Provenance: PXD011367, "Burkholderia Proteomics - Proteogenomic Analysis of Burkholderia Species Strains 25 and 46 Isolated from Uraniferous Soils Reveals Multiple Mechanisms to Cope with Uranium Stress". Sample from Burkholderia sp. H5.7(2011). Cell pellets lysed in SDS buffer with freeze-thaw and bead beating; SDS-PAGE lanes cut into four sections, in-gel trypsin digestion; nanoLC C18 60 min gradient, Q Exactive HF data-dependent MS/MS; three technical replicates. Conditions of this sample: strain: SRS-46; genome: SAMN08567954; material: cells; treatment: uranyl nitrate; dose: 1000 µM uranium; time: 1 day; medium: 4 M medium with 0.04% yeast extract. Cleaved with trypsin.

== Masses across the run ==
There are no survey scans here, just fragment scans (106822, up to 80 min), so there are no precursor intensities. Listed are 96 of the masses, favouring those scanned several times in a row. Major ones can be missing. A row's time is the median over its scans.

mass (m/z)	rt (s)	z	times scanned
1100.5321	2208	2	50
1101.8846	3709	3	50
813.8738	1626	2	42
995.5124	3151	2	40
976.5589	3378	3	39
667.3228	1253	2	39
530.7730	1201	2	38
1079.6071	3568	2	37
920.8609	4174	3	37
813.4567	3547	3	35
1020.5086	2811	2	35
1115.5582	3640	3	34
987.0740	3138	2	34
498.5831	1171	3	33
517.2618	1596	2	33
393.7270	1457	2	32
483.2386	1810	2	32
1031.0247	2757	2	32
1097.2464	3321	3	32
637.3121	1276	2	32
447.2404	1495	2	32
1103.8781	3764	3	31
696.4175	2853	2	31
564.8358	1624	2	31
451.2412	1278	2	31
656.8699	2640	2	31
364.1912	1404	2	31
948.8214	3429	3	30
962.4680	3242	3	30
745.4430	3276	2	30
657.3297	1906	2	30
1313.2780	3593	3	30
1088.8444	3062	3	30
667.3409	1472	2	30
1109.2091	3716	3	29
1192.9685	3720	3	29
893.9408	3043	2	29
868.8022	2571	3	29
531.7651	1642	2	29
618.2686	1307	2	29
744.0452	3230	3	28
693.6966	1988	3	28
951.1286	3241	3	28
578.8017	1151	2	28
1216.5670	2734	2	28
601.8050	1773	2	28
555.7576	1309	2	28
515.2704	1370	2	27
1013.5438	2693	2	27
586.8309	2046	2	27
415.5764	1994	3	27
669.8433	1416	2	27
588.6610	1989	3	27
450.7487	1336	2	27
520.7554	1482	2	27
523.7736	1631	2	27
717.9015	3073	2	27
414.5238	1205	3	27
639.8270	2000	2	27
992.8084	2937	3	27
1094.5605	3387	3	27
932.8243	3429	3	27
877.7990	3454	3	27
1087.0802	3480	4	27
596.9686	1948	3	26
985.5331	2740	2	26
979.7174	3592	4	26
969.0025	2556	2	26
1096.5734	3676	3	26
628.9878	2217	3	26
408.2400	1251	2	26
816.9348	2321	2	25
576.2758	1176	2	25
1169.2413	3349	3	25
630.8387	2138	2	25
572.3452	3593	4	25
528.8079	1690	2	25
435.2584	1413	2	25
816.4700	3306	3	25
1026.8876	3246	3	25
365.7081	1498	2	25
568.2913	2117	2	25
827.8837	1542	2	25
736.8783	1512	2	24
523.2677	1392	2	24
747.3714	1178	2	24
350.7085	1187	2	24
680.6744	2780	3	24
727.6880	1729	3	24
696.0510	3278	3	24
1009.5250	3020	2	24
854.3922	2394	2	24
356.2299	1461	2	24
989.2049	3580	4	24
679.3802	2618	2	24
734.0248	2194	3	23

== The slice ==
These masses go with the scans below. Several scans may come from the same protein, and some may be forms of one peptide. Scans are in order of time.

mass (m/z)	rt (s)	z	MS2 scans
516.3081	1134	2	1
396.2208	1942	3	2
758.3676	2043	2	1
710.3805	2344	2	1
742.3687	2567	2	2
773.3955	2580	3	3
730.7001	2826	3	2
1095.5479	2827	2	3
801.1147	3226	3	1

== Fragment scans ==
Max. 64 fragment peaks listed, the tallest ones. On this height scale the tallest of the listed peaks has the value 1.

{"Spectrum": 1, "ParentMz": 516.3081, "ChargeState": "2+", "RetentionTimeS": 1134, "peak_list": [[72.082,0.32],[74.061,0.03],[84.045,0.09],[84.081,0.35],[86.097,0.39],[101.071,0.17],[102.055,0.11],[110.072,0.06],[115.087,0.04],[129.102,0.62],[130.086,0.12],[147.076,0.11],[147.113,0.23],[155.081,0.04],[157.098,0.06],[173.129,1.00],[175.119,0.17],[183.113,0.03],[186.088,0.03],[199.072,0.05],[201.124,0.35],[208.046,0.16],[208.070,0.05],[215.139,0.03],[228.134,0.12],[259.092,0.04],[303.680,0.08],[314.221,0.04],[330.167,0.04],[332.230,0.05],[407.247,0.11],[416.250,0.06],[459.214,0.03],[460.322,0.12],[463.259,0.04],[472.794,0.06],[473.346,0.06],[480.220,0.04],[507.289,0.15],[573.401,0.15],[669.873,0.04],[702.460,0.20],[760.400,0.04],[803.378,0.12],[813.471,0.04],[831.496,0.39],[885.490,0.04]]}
Leading candidate: no confident match

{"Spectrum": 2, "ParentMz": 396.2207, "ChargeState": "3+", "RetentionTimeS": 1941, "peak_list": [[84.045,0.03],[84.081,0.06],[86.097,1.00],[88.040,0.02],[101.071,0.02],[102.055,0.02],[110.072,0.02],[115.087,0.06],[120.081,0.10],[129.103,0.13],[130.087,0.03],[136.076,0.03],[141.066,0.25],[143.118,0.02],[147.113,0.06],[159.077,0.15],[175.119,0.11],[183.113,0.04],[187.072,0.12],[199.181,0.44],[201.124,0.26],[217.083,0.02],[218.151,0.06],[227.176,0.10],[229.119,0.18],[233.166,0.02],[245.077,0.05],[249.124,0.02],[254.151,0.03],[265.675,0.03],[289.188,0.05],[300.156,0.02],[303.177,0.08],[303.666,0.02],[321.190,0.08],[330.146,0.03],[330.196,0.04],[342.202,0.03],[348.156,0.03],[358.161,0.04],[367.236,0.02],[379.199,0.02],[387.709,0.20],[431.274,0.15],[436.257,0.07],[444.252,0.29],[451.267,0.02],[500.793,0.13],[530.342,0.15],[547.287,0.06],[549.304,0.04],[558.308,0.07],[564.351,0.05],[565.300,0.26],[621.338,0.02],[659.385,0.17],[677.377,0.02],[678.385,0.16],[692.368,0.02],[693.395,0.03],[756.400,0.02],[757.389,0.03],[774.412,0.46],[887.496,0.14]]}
Leading candidate: ADLLDEVKQR, 0.99
Source protein: Cysteine ABC transporter substrate-binding protein (BW685_26865, A0A102L3T2, Burkholderia ubonensis)
Fragment annotation: {"175.119": "y1", "303.177": "y2", "431.274": "y3", "530.342": "y4", "265.675": "y4²⁺", "659.385": "y5", "330.196": "y5²⁺", "774.412": "y6", "387.709": "y6²⁺", "887.496": "y7", "444.252": "y7²⁺", "500.793": "y8²⁺", "558.308": "y9²⁺", "187.072": "b2", "300.156": "b3", "321.190": "y5-H2O²⁺", "756.400": "y6-H2O", "757.389": "y6-NH3", "379.199": "y6-NH3²⁺", "549.304": "y9-H2O²⁺", "159.077": "a2", "199.181": "internal LL-CO", "201.124": "internal DL-CO", "217.083": "internal DE-CO", "227.176": "internal LL", "229.119": "internal DL", "245.077": "internal DE", "342.202": "internal DLL", "358.161": "internal LDE", "84.045": "Imm-E-H2O", "84.081": "Imm-K-NH3", "86.097": "Imm-L/I", "88.040": "Imm-D", "101.071": "Imm-Q", "102.055": "Imm-E"}

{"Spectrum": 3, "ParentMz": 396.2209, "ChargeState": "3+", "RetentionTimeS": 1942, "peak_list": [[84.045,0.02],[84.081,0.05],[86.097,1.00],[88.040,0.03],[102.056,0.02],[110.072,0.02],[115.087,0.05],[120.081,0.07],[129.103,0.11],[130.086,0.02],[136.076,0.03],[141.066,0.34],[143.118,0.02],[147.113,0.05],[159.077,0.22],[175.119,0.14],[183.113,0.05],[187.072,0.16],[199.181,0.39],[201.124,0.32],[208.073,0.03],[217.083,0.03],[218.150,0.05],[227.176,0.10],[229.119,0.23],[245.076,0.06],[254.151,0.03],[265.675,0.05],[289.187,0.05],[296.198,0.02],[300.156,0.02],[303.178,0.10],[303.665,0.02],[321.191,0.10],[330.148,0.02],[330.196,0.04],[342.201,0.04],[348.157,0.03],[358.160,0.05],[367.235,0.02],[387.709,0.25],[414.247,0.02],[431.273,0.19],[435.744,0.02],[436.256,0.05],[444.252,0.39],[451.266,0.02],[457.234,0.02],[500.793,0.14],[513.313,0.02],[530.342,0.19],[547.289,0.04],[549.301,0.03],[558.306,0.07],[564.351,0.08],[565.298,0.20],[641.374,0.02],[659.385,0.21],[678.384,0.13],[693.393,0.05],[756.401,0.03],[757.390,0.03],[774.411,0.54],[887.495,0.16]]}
The same precursor as scan 2 and at about the same time. Shared peaks include scan 2's y5, y5²⁺, y6, y6²⁺, y7, y7²⁺, y8²⁺ and y9²⁺.
Leading candidate: ADLLDEVKQR, 0.99
Source protein: Cysteine ABC transporter substrate-binding protein (BW685_26865, A0A102L3T2, Burkholderia ubonensis)
Fragment annotation: {"175.119": "y1", "303.178": "y2", "431.273": "y3", "530.342": "y4", "265.675": "y4²⁺", "659.385": "y5", "330.196": "y5²⁺", "774.411": "y6", "387.709": "y6²⁺", "887.495": "y7", "444.252": "y7²⁺", "500.793": "y8²⁺", "558.306": "y9²⁺", "187.072": "b2", "300.156": "b3", "414.247": "y3-NH3", "513.313": "y4-NH3", "641.374": "y5-H2O", "321.191": "y5-H2O²⁺", "756.401": "y6-H2O", "757.390": "y6-NH3", "549.301": "y9-H2O²⁺", "159.077": "a2", "199.181": "internal LL-CO", "201.124": "internal DL-CO", "217.083": "internal DE-CO", "227.176": "internal LL", "229.119": "internal DL", "245.076": "internal DE", "342.201": "internal DLL", "358.160": "internal LDE", "84.045": "Imm-E-H2O", "84.081": "Imm-K-NH3", "86.097": "Imm-L/I", "88.040": "Imm-D", "102.056": "Imm-E"}

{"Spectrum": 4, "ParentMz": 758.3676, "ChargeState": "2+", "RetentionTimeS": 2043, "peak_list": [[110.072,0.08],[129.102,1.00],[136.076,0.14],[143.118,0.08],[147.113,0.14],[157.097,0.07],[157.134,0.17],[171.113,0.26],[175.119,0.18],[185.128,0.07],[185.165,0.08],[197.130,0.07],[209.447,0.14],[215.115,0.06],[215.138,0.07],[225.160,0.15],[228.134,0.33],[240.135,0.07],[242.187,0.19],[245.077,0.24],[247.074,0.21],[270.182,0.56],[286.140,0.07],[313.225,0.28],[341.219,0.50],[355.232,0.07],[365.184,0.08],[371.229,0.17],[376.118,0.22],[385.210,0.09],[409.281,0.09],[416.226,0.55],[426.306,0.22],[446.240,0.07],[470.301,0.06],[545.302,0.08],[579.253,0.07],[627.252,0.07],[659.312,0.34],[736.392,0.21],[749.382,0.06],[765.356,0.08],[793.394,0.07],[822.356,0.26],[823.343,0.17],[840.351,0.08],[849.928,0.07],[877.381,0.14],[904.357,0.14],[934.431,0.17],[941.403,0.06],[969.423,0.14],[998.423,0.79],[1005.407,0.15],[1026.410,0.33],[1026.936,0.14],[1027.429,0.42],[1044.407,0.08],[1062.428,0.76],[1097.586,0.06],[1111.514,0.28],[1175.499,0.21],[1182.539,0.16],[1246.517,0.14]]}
Leading candidate: LGVALGTNYM[Oxidation]DM[Oxidation]AK, 0.99
Source protein: Cysteine ABC transporter substrate-binding protein (BW685_26865, A0A102L3T2, Burkholderia ubonensis)
Fragment annotation: {"147.113": "y1", "365.184": "y3", "627.252": "y5", "904.357": "y7", "1005.407": "y8", "1062.428": "y9", "1175.499": "y10", "171.113": "b2", "270.182": "b3", "341.219": "b4", "129.102": "y1-H2O", "941.403": "y8-CH4SO", "998.423": "y9-CH4SO", "1044.407": "y9-H2O", "1111.514": "y10-CH4SO", "579.253": "y10-H2O²⁺", "143.118": "a2", "242.187": "a3", "313.225": "a4", "228.134": "internal GVA", "136.076": "Imm-Y"}

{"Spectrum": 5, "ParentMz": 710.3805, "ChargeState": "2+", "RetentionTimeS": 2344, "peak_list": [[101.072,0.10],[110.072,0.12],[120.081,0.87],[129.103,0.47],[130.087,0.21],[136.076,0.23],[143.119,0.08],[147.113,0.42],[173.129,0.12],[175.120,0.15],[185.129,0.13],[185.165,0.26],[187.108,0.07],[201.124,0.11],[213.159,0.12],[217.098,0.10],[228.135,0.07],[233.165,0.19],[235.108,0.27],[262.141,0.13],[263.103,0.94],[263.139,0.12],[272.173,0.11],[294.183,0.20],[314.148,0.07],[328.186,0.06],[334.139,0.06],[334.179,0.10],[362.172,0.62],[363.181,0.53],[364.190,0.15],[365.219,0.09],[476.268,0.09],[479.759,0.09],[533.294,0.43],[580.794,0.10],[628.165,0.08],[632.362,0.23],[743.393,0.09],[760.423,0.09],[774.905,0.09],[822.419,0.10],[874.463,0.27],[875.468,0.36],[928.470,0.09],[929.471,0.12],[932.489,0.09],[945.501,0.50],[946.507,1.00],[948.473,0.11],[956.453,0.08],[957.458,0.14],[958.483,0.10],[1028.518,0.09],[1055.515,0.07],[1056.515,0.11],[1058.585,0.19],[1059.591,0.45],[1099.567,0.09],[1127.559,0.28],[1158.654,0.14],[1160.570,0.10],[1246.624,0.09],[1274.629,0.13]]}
Leading candidate: FDVIANQVGITDK, 0.99
Source protein: Cysteine ABC transporter substrate-binding protein (BW685_26865, A0A102L3T2, Burkholderia ubonensis)
Fragment annotation: {"147.113": "y1", "262.141": "y2", "476.268": "y4", "533.294": "y5", "632.362": "y6", "760.423": "y7", "874.463": "y8", "945.501": "y9", "1058.585": "y10", "263.103": "b2", "362.172": "b3", "129.103": "y1-H2O", "130.087": "y1-NH3", "743.393": "y7-NH3", "928.470": "y9-NH3", "235.108": "a2", "334.179": "a3", "185.129": "internal IA", "185.165": "internal VI-CO", "213.159": "internal VI", "228.135": "internal QV", "314.148": "internal ANQ", "328.186": "internal DVI", "101.072": "Imm-Q", "120.081": "Imm-F"}

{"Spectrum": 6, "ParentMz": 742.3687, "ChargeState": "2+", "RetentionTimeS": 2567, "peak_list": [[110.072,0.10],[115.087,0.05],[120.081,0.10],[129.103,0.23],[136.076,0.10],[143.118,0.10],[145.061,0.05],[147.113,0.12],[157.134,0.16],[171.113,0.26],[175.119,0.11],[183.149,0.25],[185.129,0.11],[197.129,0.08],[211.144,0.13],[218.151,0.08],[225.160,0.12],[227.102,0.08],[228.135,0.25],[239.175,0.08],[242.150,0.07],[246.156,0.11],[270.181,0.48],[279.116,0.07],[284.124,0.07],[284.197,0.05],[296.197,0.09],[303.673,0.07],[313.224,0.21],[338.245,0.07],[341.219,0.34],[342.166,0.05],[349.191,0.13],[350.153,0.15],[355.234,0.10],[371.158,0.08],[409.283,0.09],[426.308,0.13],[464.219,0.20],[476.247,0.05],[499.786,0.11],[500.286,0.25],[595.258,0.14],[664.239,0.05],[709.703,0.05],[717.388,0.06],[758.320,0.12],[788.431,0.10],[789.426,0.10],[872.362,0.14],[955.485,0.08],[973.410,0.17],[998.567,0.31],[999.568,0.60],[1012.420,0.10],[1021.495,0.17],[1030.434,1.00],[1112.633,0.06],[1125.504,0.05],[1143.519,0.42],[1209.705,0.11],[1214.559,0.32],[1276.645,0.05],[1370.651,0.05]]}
Against scan 4, this peptide measures about 32.00 Da lighter. Recurring here: scan 4's b2, b3, b4 and y1. Moved by the same mass: that scan's y5 to 595.258, y7 to 872.362, y8 to 973.410, y9 to 1030.434, y10 to 1143.519.
Leading candidate: LGVALGTNYMDMAK, 0.99
Source protein: Cysteine ABC transporter substrate-binding protein (BW685_26865, A0A102L3T2, Burkholderia ubonensis)
Fragment annotation: {"147.113": "y1", "218.151": "y2", "349.191": "y3", "464.219": "y4", "595.258": "y5", "758.320": "y6", "872.362": "y7", "973.410": "y8", "1030.434": "y9", "1143.519": "y10", "1214.559": "y11", "1370.651": "y13", "171.113": "b2", "270.181": "b3", "341.219": "b4", "129.103": "y1-H2O", "1012.420": "y9-H2O", "1125.504": "y10-H2O", "143.118": "a2", "313.224": "a4", "157.134": "internal AL-CO", "185.129": "internal AL", "228.135": "internal GVA", "242.150": "internal ALG", "284.197": "internal VAL", "136.076": "Imm-Y"}

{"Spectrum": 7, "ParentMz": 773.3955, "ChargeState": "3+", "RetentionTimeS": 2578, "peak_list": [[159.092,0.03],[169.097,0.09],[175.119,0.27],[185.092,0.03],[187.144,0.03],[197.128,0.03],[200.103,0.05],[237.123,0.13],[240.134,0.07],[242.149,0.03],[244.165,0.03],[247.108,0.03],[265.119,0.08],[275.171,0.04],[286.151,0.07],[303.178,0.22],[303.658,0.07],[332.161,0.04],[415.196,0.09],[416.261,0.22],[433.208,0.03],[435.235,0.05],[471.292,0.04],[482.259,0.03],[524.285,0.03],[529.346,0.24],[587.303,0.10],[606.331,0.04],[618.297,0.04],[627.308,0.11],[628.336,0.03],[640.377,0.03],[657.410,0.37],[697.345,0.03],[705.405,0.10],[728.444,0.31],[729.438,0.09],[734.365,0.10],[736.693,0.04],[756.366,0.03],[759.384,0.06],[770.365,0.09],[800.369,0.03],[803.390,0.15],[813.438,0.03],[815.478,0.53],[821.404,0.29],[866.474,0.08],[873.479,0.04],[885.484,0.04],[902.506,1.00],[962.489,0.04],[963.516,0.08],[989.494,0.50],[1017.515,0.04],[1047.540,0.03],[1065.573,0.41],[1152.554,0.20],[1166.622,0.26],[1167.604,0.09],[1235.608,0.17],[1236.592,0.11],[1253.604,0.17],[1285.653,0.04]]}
Leading candidate: KETLDFSPAYTYSSAQLIQR, 0.99
Source protein: Cysteine ABC transporter substrate-binding protein (BW685_26865, A0A102L3T2, Burkholderia ubonensis)
Fragment annotation: {"175.119": "y1", "303.178": "y2", "416.261": "y3", "529.346": "y4", "657.410": "y5", "728.444": "y6", "815.478": "y7", "902.506": "y8", "1065.573": "y9", "1166.622": "y10", "587.303": "b5", "734.365": "b6", "821.404": "b7", "989.494": "b9", "1152.554": "b10", "1253.604": "b11", "627.308": "b11²⁺", "286.151": "y2-NH3", "640.377": "y5-NH3", "885.484": "y8-NH3", "524.285": "y9-H2O²⁺", "240.134": "b2-H2O", "803.390": "b7-H2O", "1235.608": "b11-H2O", "1236.592": "b11-NH3", "618.297": "b11-H2O²⁺", "169.097": "internal PA", "185.092": "internal SP", "200.103": "internal AQ", "237.123": "internal YT-CO", "242.149": "internal QL", "247.108": "internal YT-H2O", "265.119": "internal YT", "332.161": "internal FSP", "433.208": "internal PAYT"}

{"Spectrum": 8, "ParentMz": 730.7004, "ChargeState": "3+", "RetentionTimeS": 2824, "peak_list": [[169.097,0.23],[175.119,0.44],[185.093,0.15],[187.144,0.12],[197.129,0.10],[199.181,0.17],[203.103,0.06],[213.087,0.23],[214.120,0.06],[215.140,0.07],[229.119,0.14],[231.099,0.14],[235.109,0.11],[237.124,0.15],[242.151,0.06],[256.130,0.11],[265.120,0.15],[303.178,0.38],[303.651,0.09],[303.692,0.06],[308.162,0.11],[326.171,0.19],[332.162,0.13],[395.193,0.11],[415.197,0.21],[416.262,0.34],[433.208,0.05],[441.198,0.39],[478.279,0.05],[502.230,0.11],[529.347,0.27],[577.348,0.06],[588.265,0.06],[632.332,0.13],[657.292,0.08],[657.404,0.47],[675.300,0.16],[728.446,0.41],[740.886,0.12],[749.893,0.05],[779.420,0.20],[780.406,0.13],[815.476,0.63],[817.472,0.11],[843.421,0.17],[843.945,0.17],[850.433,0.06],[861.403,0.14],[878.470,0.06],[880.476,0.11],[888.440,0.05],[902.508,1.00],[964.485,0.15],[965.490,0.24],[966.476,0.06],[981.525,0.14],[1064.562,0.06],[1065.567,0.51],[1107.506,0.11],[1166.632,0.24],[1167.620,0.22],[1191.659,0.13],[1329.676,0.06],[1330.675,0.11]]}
Against scan 7, the neutral mass is about 128.09 Da lighter. Recurring here: scan 7's y3, y4, y5, y6, y7, y8, y9 and y10. Moved by the same mass: scan 7's b9 to 861.403 (b8 here).
Leading candidate: ETLDFSPAYTYSSAQLIQR, 0.99
Source protein: Cysteine ABC transporter substrate-binding protein (BW685_26865, A0A102L3T2, Burkholderia ubonensis)
Fragment annotation: {"175.119": "y1", "303.178": "y2", "416.262": "y3", "529.347": "y4", "657.404": "y5", "728.446": "y6", "815.476": "y7", "902.508": "y8", "1065.567": "y9", "1166.632": "y10", "1329.676": "y11", "231.099": "b2", "861.403": "b8", "740.886": "y13-NH3²⁺", "213.087": "b2-H2O", "326.171": "b3-H2O", "441.198": "b4-H2O", "588.265": "b5-H2O", "675.300": "b6-H2O", "1107.506": "b10-H2O", "203.103": "a2", "169.097": "internal PA", "185.093": "internal SP", "187.144": "internal TL-CO", "197.129": "internal TL-H2O", "215.140": "internal TL", "229.119": "internal LD", "235.109": "internal FS", "237.124": "internal YT-CO", "242.151": "internal QL", "256.130": "internal SPA", "265.120": "internal YT", "332.162": "internal FSP", "433.208": "internal PAYT"}

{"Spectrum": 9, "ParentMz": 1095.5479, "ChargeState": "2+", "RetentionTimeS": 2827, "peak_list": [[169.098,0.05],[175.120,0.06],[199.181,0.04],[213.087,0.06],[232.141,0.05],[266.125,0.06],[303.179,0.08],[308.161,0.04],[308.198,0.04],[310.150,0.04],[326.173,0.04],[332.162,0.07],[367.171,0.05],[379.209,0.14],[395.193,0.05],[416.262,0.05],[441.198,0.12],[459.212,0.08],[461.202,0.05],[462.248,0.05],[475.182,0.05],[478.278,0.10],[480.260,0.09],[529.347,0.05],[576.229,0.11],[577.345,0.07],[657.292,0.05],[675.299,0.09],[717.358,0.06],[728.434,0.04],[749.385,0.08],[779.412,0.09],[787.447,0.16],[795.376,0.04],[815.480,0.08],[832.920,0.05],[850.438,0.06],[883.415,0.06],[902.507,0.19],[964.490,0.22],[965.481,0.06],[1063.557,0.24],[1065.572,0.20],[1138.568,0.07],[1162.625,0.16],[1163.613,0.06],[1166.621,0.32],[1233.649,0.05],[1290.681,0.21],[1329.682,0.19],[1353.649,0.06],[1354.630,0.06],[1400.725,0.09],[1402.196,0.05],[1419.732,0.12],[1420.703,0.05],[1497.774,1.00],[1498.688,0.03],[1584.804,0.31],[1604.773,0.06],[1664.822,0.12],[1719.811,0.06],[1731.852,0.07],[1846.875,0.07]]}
Same neutral mass as scan 8, in a different charge state and at about the same time. The peaks in common include that scan's y2, y3, y4, y7, y8, y9, y10 and y11.
Leading candidate: ETLDFSPAYTYSSAQLIQR, 0.99
Source protein: Cysteine ABC transporter substrate-binding protein (BW685_26865, A0A102L3T2, Burkholderia ubonensis)
Fragment annotation: {"175.120": "y1", "303.179": "y2", "416.262": "y3", "529.347": "y4", "815.480": "y7", "902.507": "y8", "1065.572": "y9", "1166.621": "y10", "1329.682": "y11", "1400.725": "y12", "1497.774": "y13", "749.385": "y13²⁺", "1584.804": "y14", "459.212": "b4", "213.087": "b2-H2O", "326.173": "b3-H2O", "441.198": "b4-H2O", "675.299": "b6-H2O", "169.098": "internal PA", "332.162": "internal FSP"}

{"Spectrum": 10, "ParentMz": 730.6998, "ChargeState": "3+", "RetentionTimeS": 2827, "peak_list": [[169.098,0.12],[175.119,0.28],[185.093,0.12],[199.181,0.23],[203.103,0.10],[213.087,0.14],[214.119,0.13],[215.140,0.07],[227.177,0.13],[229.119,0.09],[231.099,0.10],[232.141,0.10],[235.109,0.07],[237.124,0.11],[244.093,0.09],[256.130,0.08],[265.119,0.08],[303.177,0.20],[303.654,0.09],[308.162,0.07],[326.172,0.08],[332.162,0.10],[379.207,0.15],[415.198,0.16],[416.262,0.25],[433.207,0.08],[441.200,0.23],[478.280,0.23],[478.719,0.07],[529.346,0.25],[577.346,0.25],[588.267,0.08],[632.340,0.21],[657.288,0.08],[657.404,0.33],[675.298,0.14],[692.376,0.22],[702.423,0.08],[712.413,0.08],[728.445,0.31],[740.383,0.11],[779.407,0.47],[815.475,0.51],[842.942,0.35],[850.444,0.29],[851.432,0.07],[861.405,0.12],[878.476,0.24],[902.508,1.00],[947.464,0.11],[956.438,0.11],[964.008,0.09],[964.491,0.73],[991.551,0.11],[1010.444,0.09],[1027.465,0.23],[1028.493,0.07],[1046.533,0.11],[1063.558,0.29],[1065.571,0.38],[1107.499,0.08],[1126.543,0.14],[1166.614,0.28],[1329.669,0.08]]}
Same precursor as scan 8 and at about the same time. Recurring here: that scan's y4, y5, y6, y7, y8, y9, y10 and y11.
Leading candidate: ETLDFSPAYTYSSAQLIQR, 0.99
Source protein: Cysteine ABC transporter substrate-binding protein (BW685_26865, A0A102L3T2, Burkholderia ubonensis)
Fragment annotation: {"175.119": "y1", "303.177": "y2", "416.262": "y3", "529.346": "y4", "657.404": "y5", "728.445": "y6", "815.475": "y7", "902.508": "y8", "1065.571": "y9", "1166.614": "y10", "1329.669": "y11", "231.099": "b2", "861.405": "b8", "740.383": "y13-H2O²⁺", "213.087": "b2-H2O", "326.172": "b3-H2O", "441.200": "b4-H2O", "588.267": "b5-H2O", "675.298": "b6-H2O", "1107.499": "b10-H2O", "203.103": "a2", "169.098": "internal PA", "185.093": "internal SP", "199.181": "internal LI-CO", "215.140": "internal TL", "227.177": "internal LI", "229.119": "internal LD", "235.109": "internal FS", "237.124": "internal YT-CO", "256.130": "internal SPA", "265.119": "internal YT", "332.162": "internal FSP", "433.207": "internal PAYT"}

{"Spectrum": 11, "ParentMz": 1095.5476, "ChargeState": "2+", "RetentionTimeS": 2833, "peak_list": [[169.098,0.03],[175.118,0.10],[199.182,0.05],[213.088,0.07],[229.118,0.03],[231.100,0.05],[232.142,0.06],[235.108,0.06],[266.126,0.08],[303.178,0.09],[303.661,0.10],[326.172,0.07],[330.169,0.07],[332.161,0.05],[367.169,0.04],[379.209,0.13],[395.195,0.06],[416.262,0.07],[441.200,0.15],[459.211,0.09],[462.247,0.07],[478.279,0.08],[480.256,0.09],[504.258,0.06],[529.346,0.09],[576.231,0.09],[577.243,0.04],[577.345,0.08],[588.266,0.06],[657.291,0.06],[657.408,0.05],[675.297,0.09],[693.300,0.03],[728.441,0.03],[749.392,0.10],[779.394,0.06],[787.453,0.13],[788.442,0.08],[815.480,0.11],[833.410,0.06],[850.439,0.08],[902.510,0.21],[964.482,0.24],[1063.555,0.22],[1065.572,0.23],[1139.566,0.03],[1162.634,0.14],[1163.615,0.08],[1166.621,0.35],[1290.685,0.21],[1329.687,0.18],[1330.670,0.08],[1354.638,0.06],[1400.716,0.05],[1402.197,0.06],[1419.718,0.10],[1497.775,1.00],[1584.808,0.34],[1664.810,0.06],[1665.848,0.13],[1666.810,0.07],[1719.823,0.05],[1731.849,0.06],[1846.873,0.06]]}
The same precursor as scan 9 and at about the same time. The peaks in common include scan 9's y8, y9, y10, y11, y12, y13, y13²⁺ and y14.
Leading candidate: ETLDFSPAYTYSSAQLIQR, 0.99
Source protein: Cysteine ABC transporter substrate-binding protein (BW685_26865, A0A102L3T2, Burkholderia ubonensis)
Fragment annotation: {"175.118": "y1", "303.178": "y2", "416.262": "y3", "529.346": "y4", "657.408": "y5", "728.441": "y6", "815.480": "y7", "902.510": "y8", "1065.572": "y9", "1166.621": "y10", "1329.687": "y11", "1400.716": "y12", "1497.775": "y13", "749.392": "y13²⁺", "1584.808": "y14", "231.100": "b2", "459.211": "b4", "693.300": "b6", "213.088": "b2-H2O", "326.172": "b3-H2O", "441.200": "b4-H2O", "588.266": "b5-H2O", "675.297": "b6-H2O", "169.098": "internal PA", "229.118": "internal LD", "235.108": "internal FS", "330.169": "internal TLD", "332.161": "internal FSP"}

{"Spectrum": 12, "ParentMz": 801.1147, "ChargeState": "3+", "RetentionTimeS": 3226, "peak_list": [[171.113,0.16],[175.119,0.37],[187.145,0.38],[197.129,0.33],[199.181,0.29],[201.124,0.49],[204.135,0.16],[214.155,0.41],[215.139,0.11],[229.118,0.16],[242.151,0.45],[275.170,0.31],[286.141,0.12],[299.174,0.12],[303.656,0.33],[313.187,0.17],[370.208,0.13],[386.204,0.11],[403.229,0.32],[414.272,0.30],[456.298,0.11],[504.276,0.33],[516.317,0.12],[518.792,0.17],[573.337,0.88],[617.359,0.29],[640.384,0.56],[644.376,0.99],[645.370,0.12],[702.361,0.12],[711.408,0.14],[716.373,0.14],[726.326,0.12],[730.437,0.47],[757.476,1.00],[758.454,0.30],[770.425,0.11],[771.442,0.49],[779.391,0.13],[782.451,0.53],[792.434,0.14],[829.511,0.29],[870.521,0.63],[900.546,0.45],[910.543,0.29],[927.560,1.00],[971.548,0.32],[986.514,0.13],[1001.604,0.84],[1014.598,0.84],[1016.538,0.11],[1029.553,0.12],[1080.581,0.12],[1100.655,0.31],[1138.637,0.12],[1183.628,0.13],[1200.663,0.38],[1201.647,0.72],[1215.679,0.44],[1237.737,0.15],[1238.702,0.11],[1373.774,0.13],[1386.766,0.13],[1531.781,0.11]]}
Leading candidate: LGVKPEFVTTEWSGIIAGLQAGK, 0.99
Source protein: Cysteine ABC transporter substrate-binding protein (BW685_26865, A0A102L3T2, Burkholderia ubonensis)
Fragment annotation: {"204.135": "y2", "275.170": "y3", "403.229": "y4", "516.317": "y5", "573.337": "y6", "644.376": "y7", "927.560": "y10", "1014.598": "y11", "1200.663": "y12", "171.113": "b2", "771.442": "b7", "870.521": "b8", "971.548": "b9", "1201.647": "b11", "1531.781": "b14", "386.204": "y4-NH3", "910.543": "y10-NH3", "1183.628": "b11-H2O", "242.151": "internal IAG", "299.174": "internal GLQ", "313.187": "internal LQA", "370.208": "internal AGLQ"}

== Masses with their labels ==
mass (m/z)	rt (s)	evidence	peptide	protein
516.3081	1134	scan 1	unlabelled	-
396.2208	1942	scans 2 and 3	ADLLDEVKQR	Cysteine ABC transporter substrate-binding protein (A0A102L3T2)
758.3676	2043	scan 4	LGVALGTNYM[Oxidation]DM[Oxidation]AK	Cysteine ABC transporter substrate-binding protein (A0A102L3T2)
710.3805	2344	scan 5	FDVIANQVGITDK	Cysteine ABC transporter substrate-binding protein (A0A102L3T2)
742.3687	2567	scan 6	LGVALGTNYMDMAK	Cysteine ABC transporter substrate-binding protein (A0A102L3T2)
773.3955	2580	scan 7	KETLDFSPAYTYSSAQLIQR	Cysteine ABC transporter substrate-binding protein (A0A102L3T2)
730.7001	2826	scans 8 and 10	ETLDFSPAYTYSSAQLIQR	Cysteine ABC transporter substrate-binding protein (A0A102L3T2)
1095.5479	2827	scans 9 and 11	ETLDFSPAYTYSSAQLIQR	Cysteine ABC transporter substrate-binding protein (A0A102L3T2)
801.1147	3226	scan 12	LGVKPEFVTTEWSGIIAGLQAGK	Cysteine ABC transporter substrate-binding protein (A0A102L3T2)

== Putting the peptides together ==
- Scans 2, 3, 4, 5, 6, 7, 8, 9, 10, 11 and 12: 6 peptides of Cysteine ABC transporter substrate-binding protein (BW685_26865, A0A102L3T2, Burkholderia ubonensis). These scans cover residues 27-36, 74-109, 111-130 and 148-161 of its 264 residues.